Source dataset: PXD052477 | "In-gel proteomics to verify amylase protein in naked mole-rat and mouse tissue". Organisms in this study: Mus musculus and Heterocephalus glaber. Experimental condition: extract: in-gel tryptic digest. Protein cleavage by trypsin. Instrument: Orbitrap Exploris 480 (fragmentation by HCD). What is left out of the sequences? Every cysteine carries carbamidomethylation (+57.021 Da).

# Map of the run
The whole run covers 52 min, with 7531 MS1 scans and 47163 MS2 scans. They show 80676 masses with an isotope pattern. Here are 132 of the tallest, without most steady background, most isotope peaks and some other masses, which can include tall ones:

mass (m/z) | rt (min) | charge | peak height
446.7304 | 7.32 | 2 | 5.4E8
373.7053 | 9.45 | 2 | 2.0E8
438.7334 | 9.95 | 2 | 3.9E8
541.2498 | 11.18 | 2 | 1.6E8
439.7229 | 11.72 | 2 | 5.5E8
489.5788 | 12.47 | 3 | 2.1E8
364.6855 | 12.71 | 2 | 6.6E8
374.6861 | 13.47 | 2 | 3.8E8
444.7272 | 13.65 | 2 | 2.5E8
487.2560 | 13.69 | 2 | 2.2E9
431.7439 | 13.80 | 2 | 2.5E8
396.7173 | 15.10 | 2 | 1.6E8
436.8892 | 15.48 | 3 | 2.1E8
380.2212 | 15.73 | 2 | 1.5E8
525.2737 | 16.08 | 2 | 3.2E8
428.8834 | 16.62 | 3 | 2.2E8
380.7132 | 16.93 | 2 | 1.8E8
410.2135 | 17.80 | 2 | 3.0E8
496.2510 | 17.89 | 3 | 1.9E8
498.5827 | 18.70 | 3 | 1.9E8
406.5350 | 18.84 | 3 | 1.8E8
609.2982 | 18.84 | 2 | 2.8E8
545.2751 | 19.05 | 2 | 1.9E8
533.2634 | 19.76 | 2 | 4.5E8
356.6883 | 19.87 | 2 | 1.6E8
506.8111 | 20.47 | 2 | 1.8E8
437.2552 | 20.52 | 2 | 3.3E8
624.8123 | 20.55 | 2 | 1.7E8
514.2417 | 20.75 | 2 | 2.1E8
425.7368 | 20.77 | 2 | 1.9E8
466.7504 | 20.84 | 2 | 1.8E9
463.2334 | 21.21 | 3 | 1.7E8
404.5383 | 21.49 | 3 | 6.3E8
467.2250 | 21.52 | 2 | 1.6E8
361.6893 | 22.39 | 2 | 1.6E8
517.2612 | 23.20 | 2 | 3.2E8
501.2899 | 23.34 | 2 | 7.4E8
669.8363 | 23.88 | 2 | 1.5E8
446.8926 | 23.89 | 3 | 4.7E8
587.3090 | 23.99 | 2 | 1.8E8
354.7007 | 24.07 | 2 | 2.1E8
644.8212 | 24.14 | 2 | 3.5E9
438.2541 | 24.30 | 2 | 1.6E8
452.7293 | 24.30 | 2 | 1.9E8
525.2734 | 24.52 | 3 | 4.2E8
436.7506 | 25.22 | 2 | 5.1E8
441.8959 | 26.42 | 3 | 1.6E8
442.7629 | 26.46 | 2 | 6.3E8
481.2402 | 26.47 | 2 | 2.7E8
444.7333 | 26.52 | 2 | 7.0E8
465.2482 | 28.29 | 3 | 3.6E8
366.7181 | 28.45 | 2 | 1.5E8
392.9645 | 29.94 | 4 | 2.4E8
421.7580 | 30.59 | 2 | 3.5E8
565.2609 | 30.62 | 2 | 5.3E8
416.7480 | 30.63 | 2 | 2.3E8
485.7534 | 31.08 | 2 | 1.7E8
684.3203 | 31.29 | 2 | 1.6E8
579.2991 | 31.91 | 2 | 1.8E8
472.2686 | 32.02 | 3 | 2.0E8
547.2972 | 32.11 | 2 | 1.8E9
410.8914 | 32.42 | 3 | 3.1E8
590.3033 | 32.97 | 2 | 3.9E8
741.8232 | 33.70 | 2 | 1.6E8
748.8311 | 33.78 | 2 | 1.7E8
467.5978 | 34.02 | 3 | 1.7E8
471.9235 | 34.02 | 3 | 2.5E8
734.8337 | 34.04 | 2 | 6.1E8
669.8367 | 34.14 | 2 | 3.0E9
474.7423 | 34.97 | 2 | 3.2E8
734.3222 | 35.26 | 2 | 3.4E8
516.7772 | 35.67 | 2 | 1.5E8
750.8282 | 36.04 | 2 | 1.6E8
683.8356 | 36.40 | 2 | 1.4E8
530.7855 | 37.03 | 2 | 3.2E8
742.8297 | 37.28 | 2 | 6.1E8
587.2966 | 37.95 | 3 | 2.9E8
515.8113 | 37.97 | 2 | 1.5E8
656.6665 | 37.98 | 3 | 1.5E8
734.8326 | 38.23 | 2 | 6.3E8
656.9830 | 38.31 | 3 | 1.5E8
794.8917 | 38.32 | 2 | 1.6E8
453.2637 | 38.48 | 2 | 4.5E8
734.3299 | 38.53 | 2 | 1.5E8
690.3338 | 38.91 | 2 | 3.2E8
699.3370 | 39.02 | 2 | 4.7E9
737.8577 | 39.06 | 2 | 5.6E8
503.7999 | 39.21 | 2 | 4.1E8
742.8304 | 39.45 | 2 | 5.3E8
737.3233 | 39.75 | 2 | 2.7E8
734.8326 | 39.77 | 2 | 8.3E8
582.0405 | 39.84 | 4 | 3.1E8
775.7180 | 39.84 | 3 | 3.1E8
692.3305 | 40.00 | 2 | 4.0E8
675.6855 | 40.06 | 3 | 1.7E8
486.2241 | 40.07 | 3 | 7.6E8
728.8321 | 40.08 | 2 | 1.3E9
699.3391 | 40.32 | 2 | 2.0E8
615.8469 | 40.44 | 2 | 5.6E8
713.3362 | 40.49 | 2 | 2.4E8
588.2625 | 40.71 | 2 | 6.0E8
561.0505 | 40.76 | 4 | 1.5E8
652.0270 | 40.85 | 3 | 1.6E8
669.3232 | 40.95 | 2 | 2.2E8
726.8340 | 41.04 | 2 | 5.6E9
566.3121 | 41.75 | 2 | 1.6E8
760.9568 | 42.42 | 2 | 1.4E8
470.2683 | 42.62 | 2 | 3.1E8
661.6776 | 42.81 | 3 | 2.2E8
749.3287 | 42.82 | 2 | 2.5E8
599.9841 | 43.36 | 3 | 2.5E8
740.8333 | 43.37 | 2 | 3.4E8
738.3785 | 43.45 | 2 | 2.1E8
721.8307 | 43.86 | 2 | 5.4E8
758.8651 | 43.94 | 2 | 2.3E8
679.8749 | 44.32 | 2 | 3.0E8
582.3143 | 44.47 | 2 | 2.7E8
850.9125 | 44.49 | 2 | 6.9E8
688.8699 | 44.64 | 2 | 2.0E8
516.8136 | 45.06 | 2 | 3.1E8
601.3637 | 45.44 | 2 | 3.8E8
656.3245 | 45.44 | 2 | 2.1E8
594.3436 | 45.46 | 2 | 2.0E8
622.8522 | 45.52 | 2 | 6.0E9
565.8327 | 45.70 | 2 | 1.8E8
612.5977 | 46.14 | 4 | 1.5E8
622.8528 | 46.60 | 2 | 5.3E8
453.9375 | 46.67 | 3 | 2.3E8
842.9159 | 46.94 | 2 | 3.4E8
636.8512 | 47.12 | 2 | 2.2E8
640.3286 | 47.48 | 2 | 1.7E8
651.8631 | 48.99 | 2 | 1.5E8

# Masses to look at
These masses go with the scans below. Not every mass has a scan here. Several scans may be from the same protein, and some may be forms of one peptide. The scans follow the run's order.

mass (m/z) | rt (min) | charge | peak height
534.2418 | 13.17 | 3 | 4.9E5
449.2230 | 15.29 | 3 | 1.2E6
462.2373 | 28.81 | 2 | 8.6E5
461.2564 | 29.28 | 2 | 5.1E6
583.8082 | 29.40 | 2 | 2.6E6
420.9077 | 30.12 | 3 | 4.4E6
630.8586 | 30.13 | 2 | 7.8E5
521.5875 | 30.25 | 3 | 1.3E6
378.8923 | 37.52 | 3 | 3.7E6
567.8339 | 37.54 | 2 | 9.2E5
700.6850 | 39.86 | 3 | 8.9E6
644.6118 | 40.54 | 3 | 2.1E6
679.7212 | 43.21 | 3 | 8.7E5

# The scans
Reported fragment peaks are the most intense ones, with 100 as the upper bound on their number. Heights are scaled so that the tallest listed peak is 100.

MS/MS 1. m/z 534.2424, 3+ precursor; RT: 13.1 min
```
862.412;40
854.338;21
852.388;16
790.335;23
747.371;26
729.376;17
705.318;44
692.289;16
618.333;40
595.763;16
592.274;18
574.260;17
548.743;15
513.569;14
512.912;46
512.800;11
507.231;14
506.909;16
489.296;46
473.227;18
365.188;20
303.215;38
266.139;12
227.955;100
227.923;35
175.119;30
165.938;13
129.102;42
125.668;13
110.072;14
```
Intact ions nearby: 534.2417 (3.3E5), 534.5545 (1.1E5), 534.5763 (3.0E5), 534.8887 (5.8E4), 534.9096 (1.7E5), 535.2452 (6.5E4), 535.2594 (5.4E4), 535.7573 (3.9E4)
Call: KAM(+15.99)SASM(+15.99)DEEWKR
Match confidence: 99%
From: a variant or close relative of Cytochrome P450 3A (CYP3A4, A0A0P6IZE3, Heterocephalus glaber)
Peak identities:
  175.119 y1
  303.215 y2
  365.188 y5-H2O²⁺
  489.296 y3
  512.912 precursor-CH4SO³⁺
  548.743 y8²⁺
  574.260 b6-H2O
  592.274 b6
  618.333 y4
  692.289 y11-H2O²⁺
  729.376 y5-H2O
  747.371 y5
  854.338 b8
  862.412 y6

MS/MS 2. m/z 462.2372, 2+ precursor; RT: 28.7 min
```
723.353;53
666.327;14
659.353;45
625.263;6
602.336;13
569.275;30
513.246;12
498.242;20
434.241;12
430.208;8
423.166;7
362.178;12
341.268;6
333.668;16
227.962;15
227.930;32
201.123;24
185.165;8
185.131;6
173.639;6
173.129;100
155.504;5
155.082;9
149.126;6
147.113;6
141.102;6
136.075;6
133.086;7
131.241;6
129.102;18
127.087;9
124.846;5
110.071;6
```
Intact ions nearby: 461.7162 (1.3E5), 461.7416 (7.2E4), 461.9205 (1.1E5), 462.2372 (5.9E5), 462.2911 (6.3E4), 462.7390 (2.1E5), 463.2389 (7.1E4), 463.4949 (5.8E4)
Call: SLGPAGFM(+15.99)K
Match confidence: 99%
From: a variant or close relative of Cytochrome P450 3A (CYP3A4, A0A0P6IZE3, Heterocephalus glaber)
Peak identities:
  127.087 int. GP-CO
  129.102 y1-H2O
  147.113 y1
  155.082 int. GP
  173.129 a2
  201.123 b2
  333.668 y6²⁺
  362.178 y7²⁺
  423.166 int. AGFM(+15.99)
  434.241 y4-CH4SO
  498.242 y4
  569.275 y5
  659.353 y7-CH4SO
  666.327 y6
  723.353 y7

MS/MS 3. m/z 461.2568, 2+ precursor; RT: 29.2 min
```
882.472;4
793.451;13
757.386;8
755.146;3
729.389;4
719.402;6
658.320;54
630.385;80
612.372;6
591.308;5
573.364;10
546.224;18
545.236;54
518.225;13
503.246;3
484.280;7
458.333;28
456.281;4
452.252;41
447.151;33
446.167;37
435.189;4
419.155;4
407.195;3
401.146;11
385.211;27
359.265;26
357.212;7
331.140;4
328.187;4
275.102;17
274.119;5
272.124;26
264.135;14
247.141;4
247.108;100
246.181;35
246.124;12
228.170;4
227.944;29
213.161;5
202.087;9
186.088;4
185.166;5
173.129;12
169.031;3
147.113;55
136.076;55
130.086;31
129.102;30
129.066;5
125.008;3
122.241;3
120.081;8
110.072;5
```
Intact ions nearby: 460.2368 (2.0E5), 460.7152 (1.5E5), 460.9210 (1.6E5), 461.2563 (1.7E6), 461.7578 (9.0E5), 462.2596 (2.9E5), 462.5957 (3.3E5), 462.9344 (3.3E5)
Call: QYGDVLVK
Match confidence: 99%
From: Cytochrome P450 3A (CYP3A4, A0A0P6IZE3, Heterocephalus glaber)
Peak identities:
  129.102 y1-H2O
  130.086 y1-NH3
  136.076 Y immonium
  147.113 y1
  185.166 int. VL-CO
  213.161 int. VL
  228.170 y2-H2O
  246.181 y2
  264.135 a2
  272.124 int. GDV
  274.119 b2-H2O
  275.102 b2-NH3
  328.187 int. DVL
  331.140 b3-H2O
  359.265 y3
  385.211 int. GDVL
  435.189 int. YGDV
  446.167 b4-H2O
  447.151 b4-NH3
  452.252 precursor-H2O²⁺
  458.333 y4
  545.236 b5-H2O
  546.224 b5-NH3
  573.364 y5
  612.372 y6-H2O
  630.385 y6
  658.320 b6-H2O
  757.386 b7-H2O
  793.451 y7

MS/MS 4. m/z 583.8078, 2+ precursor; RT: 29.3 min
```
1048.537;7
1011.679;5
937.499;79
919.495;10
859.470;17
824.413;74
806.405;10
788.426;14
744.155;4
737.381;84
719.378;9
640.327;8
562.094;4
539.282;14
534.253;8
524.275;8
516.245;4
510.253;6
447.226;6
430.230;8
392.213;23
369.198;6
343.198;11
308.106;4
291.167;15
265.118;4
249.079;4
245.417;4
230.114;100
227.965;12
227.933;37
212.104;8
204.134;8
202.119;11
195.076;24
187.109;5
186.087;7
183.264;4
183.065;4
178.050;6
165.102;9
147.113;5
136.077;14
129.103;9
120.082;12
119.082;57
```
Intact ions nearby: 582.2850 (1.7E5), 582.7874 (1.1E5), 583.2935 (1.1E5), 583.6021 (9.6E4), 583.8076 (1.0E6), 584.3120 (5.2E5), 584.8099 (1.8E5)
Call: TQLSPTFTSGK
Match confidence: 99%
From: Cytochrome P450 3A (CYP3A4, A0A0P6IZE3, Heterocephalus glaber)
Peak identities:
  120.082 F immonium
  129.103 y1-H2O
  147.113 y1
  187.109 y2-NH3
  202.119 a2
  204.134 y2
  212.104 b2-H2O
  230.114 b2
  291.167 y3
  343.198 b3
  369.198 y7²⁺
  392.213 y4
  430.230 b4
  447.226 int. PTFT
  510.253 b5-NH3
  524.275 y10-H2O²⁺
  534.253 int. PTFTS
  539.282 y5
  640.327 y6
  719.378 y7-H2O
  737.381 y7
  806.405 y8-H2O
  824.413 y8
  919.495 y9-H2O
  937.499 y9
  1048.537 y10-NH3

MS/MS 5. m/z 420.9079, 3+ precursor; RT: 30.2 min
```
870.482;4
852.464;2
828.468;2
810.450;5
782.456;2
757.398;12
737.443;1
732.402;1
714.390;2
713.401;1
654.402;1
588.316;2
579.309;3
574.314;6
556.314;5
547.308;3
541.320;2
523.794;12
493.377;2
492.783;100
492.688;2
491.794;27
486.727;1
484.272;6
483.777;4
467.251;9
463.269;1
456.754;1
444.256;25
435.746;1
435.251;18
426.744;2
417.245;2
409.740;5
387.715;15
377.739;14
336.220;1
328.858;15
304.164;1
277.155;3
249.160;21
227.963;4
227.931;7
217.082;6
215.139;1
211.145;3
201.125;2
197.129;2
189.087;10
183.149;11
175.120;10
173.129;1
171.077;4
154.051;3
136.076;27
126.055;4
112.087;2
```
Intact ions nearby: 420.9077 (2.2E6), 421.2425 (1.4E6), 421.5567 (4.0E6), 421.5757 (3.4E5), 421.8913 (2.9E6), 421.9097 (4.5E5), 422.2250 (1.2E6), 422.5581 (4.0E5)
Call: LYPISNRIER
Match confidence: 99%
From: a variant or close relative of Cytochrome P450 3A (CYP3A4, A0A0P6IZE3, Heterocephalus glaber)
Peak identities:
  112.087 R-NH3 immonium
  136.076 Y immonium
  173.129 int. IS-CO
  175.120 y1
  183.149 int. PI-CO
  201.125 int. IS
  211.145 int. PI
  249.160 a2
  277.155 b2
  304.164 y2
  328.858 y8³⁺
  387.715 y6²⁺
  417.245 y3
  435.251 y7-H2O²⁺
  435.746 y7-NH3²⁺
  444.256 y7²⁺
  483.777 y8-H2O²⁺
  484.272 y8-NH3²⁺
  492.783 y8²⁺
  556.314 b5-H2O
  757.398 y6-NH3
  870.482 y7-NH3

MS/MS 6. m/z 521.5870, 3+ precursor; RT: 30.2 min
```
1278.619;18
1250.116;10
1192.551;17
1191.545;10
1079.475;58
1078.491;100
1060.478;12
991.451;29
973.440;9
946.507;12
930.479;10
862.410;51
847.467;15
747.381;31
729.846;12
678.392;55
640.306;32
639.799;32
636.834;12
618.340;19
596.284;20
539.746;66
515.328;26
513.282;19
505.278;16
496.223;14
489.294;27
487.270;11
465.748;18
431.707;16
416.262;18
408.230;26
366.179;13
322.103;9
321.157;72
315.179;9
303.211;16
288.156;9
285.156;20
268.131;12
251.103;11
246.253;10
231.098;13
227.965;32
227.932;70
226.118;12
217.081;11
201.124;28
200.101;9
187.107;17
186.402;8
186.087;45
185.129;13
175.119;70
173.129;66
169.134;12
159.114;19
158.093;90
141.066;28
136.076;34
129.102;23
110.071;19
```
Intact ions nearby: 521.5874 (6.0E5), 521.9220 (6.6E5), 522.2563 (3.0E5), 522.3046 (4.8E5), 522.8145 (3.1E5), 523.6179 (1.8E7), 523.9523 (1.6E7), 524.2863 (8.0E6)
Call: NAVSLSEDEEWKR
Match confidence: 99%
From: Cytochrome P450 3A (CYP3A4, A0A0P6IZE3, Heterocephalus glaber)
Peak identities:
  158.093 a2
  159.114 int. VS-CO
  173.129 int. SL-CO
  175.119 y1
  186.087 b2
  187.107 int. VS
  201.124 int. SL
  217.081 int. SE
  268.131 b3-NH3
  285.156 b3
  288.156 int. SLS
  303.211 y2
  431.707 y6²⁺
  489.294 y3
  496.223 y7²⁺
  539.746 y8²⁺
  596.284 y9²⁺
  618.340 y4
  639.799 y10²⁺
  640.306 y10²⁺ isotope
  747.381 y5
  862.410 y6
  973.440 y7-H2O
  991.451 y7
  1060.478 y8-H2O
  1078.491 y8
  1191.545 y9
  1278.619 y10
Likely co-fragmented peptide: YKTQIDHYVGIAR/3 at m/z 521.95, with y4 416.262, y5 515.328, y6 678.392, y8 930.479

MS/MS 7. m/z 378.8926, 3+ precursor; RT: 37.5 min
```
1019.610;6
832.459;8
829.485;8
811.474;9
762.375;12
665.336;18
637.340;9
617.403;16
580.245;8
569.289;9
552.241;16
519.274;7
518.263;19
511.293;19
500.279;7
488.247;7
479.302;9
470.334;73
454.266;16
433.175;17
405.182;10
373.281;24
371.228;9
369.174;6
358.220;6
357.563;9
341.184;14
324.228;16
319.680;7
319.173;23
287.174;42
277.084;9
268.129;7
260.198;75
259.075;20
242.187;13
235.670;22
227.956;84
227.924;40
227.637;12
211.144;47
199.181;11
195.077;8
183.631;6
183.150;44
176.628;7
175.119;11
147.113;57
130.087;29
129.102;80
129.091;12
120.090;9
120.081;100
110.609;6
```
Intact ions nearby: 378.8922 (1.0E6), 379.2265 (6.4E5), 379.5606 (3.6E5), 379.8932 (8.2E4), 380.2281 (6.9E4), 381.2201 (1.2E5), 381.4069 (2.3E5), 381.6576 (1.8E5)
Call: LKEM(+15.99)FPIIK
Match confidence: 99%
From: Cytochrome P450 3A (CYP3A4, A0A0P6IZE3, Heterocephalus glaber)
Peak identities:
  120.081 F immonium
  129.102 y1-H2O
  130.087 y1-NH3
  147.113 y1
  183.150 int. PI-CO
  211.144 int. PI
  235.670 y4²⁺
  242.187 b2
  259.075 int. EM(+15.99)-H2O
  260.198 y2
  277.084 int. EM(+15.99)
  324.228 int. PII
  371.228 b3
  373.281 y3
  405.182 int. KEM(+15.99)
  454.266 b4-CH4SO
  470.334 y4
  511.293 y8²⁺
  518.263 b4
  617.403 y5
  637.340 a5
  665.336 b5
  811.474 b7-CH4SO
  829.485 y7-CH4SO

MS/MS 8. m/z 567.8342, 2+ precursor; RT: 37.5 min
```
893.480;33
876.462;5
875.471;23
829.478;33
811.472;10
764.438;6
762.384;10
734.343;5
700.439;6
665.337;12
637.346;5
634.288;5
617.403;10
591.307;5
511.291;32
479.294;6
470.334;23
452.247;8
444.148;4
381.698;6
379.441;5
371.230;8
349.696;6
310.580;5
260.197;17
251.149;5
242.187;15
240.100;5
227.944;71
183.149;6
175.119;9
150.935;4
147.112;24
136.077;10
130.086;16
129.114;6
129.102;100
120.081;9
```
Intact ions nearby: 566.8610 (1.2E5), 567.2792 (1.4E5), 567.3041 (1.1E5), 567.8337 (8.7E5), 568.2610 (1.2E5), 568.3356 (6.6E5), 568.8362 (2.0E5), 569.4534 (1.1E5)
The same neutral mass as scan 7, at another charge and at about the same time. Recurring here: that scan's b2, b3, b5, y1, y2, y4, y5 and y8²⁺.
Call: LKEM(+15.99)FPIIK
Match confidence: 99%
From: Cytochrome P450 3A (CYP3A4, A0A0P6IZE3, Heterocephalus glaber)
Peak identities:
  120.081 F immonium
  129.102 y1-H2O
  130.086 y1-NH3
  147.112 y1
  242.187 b2
  260.197 y2
  371.230 b3
  381.698 b6²⁺
  470.334 y4
  479.294 y8-CH4SO²⁺
  511.291 y8²⁺
  617.403 y5
  665.337 b5
  700.439 y6-CH4SO
  762.384 b6
  764.438 y6
  811.472 b7-CH4SO
  829.478 y7-CH4SO
  875.471 b7
  876.462 y7-NH3
  893.480 y7

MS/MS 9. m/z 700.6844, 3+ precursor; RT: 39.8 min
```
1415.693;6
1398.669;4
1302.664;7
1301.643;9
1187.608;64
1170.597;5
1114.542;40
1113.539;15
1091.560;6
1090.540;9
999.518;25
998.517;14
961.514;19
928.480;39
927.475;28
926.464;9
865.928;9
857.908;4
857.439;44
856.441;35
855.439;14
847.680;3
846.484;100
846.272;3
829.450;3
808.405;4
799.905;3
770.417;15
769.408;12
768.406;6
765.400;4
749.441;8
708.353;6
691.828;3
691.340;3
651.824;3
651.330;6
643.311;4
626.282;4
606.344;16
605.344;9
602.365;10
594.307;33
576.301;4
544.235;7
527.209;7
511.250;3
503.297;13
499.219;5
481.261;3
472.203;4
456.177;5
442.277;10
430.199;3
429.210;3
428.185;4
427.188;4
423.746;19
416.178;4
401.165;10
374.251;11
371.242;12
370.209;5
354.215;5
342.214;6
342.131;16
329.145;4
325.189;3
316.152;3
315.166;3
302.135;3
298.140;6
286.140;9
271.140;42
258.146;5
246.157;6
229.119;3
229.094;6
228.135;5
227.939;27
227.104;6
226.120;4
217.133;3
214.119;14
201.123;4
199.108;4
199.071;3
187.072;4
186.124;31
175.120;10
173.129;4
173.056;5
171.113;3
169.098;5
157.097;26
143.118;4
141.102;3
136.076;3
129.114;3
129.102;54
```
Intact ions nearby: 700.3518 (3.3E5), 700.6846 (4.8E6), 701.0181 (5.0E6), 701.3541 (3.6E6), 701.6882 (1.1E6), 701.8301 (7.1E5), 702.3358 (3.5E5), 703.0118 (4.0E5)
Call: GVNVDSLNNPEDPFVEKAR
Match confidence: 99%
From: Cytochrome P450 3A (CYP3A4, A0A0P6IZE3, Heterocephalus glaber)
Peak identities:
  129.102 a2
  129.114 R immonium
  157.097 b2
  173.129 int. SL-CO
  175.120 y1
  186.124 int. VN-CO
  199.108 int. PE-CO
  201.123 int. SL
  214.119 int. VN
  227.104 int. PE
  228.135 int. LN
  229.094 int. NN
  229.119 int. VE
  246.157 y2
  258.146 int. EK
  271.140 b3
  298.140 int. DSL-H2O
  302.135 int. VDS
  315.166 int. SLN
  316.152 int. DSL
  329.145 int. NVD
  342.131 int. PED
  342.214 a4
  370.209 b4
  374.251 y3
  416.178 int. NVDS
  423.746 y7²⁺
  429.210 int. SLNN
  481.261 y8²⁺
  503.297 y4
  594.307 y10²⁺
  602.365 y5
  651.330 y11²⁺
  708.353 y12²⁺
  749.441 y6
  799.905 y14-NH3²⁺
  808.405 y14²⁺
  829.450 y7-NH3
  846.484 y7
  865.928 y15²⁺
  961.514 y8
  1090.540 y9
  1170.597 y10-NH3
  1187.608 y10
  1301.643 y11
  1398.669 y12-NH3
  1415.693 y12

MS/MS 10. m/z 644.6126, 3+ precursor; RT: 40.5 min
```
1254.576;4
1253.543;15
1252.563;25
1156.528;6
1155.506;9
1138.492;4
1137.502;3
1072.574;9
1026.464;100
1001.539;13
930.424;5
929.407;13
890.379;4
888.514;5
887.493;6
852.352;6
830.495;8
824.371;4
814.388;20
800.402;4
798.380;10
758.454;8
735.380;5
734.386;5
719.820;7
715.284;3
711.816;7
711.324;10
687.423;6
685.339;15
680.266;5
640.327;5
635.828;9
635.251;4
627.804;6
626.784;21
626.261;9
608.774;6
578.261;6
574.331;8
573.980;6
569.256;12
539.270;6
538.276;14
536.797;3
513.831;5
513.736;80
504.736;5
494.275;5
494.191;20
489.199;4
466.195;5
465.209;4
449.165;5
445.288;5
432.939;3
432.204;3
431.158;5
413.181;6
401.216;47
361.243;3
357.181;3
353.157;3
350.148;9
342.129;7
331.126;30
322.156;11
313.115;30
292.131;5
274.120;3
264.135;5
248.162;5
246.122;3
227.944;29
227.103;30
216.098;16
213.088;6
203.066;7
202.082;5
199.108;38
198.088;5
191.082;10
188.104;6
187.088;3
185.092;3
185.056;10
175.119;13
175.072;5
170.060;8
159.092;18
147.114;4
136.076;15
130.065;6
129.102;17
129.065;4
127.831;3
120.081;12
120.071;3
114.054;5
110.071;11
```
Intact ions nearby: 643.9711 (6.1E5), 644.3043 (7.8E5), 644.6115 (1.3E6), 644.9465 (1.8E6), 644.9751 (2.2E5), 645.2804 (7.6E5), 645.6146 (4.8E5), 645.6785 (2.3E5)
Call: DSQYWPEPDEFHPER
Match confidence: 99%
From: a variant or close relative of Cytochrome P450 3A (CYP3A4, A0A0P6IZE3, Heterocephalus glaber)
Peak identities:
  110.071 H immonium
  120.081 F immonium
  136.076 Y immonium
  159.092 W immonium
  175.072 a2
  175.119 y1
  185.056 b2-H2O
  185.092 int. PD-CO
  188.104 int. SQ-CO
  198.088 int. SQ-H2O
  199.108 int. PE-CO
  203.066 b2
  213.088 int. PD
  216.098 int. SQ
  227.103 int. PE
  264.135 int. QY-CO
  292.131 int. QY
  313.115 b3-H2O
  322.156 int. YW-CO
  331.126 b3
  342.129 int. EPD
  350.148 int. YW
  401.216 y3
  413.181 int. WPE
  465.209 y7²⁺
  466.195 a4
  489.199 int. PDEF
  494.191 b4
  504.736 y8-H2O²⁺
  513.736 y8²⁺
  538.276 y4
  569.256 y9-H2O²⁺
  578.261 y9²⁺
  626.261 int. PDEFH
  626.784 y10²⁺
  680.266 b5
  685.339 y5
  719.820 y11²⁺
  814.388 y6
  929.407 y7
  1026.464 y8
  1137.502 y9-H2O
  1138.492 y9-NH3
  1155.506 y9
  1252.563 y10

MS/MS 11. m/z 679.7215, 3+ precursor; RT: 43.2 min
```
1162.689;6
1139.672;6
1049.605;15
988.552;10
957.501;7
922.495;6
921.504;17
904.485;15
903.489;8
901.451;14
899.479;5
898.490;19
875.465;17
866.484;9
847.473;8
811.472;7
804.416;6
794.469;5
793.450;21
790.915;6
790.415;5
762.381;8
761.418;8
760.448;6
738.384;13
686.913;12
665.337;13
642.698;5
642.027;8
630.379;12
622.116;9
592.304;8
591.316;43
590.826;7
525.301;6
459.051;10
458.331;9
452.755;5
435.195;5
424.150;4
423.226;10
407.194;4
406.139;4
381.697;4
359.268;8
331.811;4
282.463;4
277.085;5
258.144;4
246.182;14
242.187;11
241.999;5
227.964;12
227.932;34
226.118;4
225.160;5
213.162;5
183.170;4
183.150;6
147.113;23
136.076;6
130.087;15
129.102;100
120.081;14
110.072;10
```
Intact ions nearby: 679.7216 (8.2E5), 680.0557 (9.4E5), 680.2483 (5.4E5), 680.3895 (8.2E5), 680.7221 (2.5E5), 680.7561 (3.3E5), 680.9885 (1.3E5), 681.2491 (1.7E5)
Against scan 7, this peptide measures about 902.49 Da heavier. Shared peaks include scan 7's b2, b5 and y1. Shifted by that mass, divided by the ion's charge: that scan's y2 to 1162.689 (y10 here), y4²⁺ to 686.913 (y12²⁺ here).
Call: LKEM(+15.99)FPIIKQYGDVLVK
Match confidence: 99%
From: Cytochrome P450 3A (CYP3A4, A0A0P6IZE3, Heterocephalus glaber)
Peak identities:
  120.081 F immonium
  129.102 y1-H2O
  130.087 y1-NH3
  136.076 Y immonium
  147.113 y1
  213.162 int. VL
  225.160 b2-NH3
  242.187 b2
  246.182 y2
  258.144 int. KE
  277.085 int. EM(+15.99)
  359.268 y3
  381.697 b6²⁺
  458.331 y4
  525.301 y9²⁺
  630.379 y6
  642.027 y16³⁺
  665.337 b5
  686.913 y12²⁺
  760.448 y13²⁺
  762.381 b6
  790.415 b13²⁺
  790.915 b13²⁺ isotope
  793.450 y7
  811.472 b7-CH4SO
  847.473 a7
  866.484 y15-CH4SO²⁺
  875.465 b7
  898.490 y15²⁺
  903.489 y8-H2O
  904.485 y8-NH3
  921.504 y8
  988.552 b8
  1049.605 y9
  1162.689 y10

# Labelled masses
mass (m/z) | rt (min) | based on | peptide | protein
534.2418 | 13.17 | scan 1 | KAM(+15.99)SASM(+15.99)DEEWKR | a variant or close relative of CYP3A4
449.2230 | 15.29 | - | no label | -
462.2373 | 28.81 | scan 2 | SLGPAGFM(+15.99)K | a variant or close relative of CYP3A4
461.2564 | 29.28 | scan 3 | QYGDVLVK | CYP3A4
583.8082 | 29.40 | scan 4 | TQLSPTFTSGK | CYP3A4
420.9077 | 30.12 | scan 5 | LYPISNRIER | a variant or close relative of CYP3A4
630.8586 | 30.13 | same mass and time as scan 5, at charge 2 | LYPISNRIER | a variant or close relative of CYP3A4
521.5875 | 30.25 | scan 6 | NAVSLSEDEEWKR | CYP3A4
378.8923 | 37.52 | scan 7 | LKEM(+15.99)FPIIK | CYP3A4
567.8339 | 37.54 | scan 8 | LKEM(+15.99)FPIIK | CYP3A4
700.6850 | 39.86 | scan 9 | GVNVDSLNNPEDPFVEKAR | CYP3A4
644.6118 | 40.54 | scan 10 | DSQYWPEPDEFHPER | a variant or close relative of CYP3A4
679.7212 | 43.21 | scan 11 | LKEM(+15.99)FPIIKQYGDVLVK | CYP3A4

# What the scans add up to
- Scans 1, 2, 3, 4, 5, 6, 7, 8, 9, 10 and 11: 10 peptides of Cytochrome P450 3A (CYP3A4, A0A0P6IZE3, Heterocephalus glaber) or of its close relatives.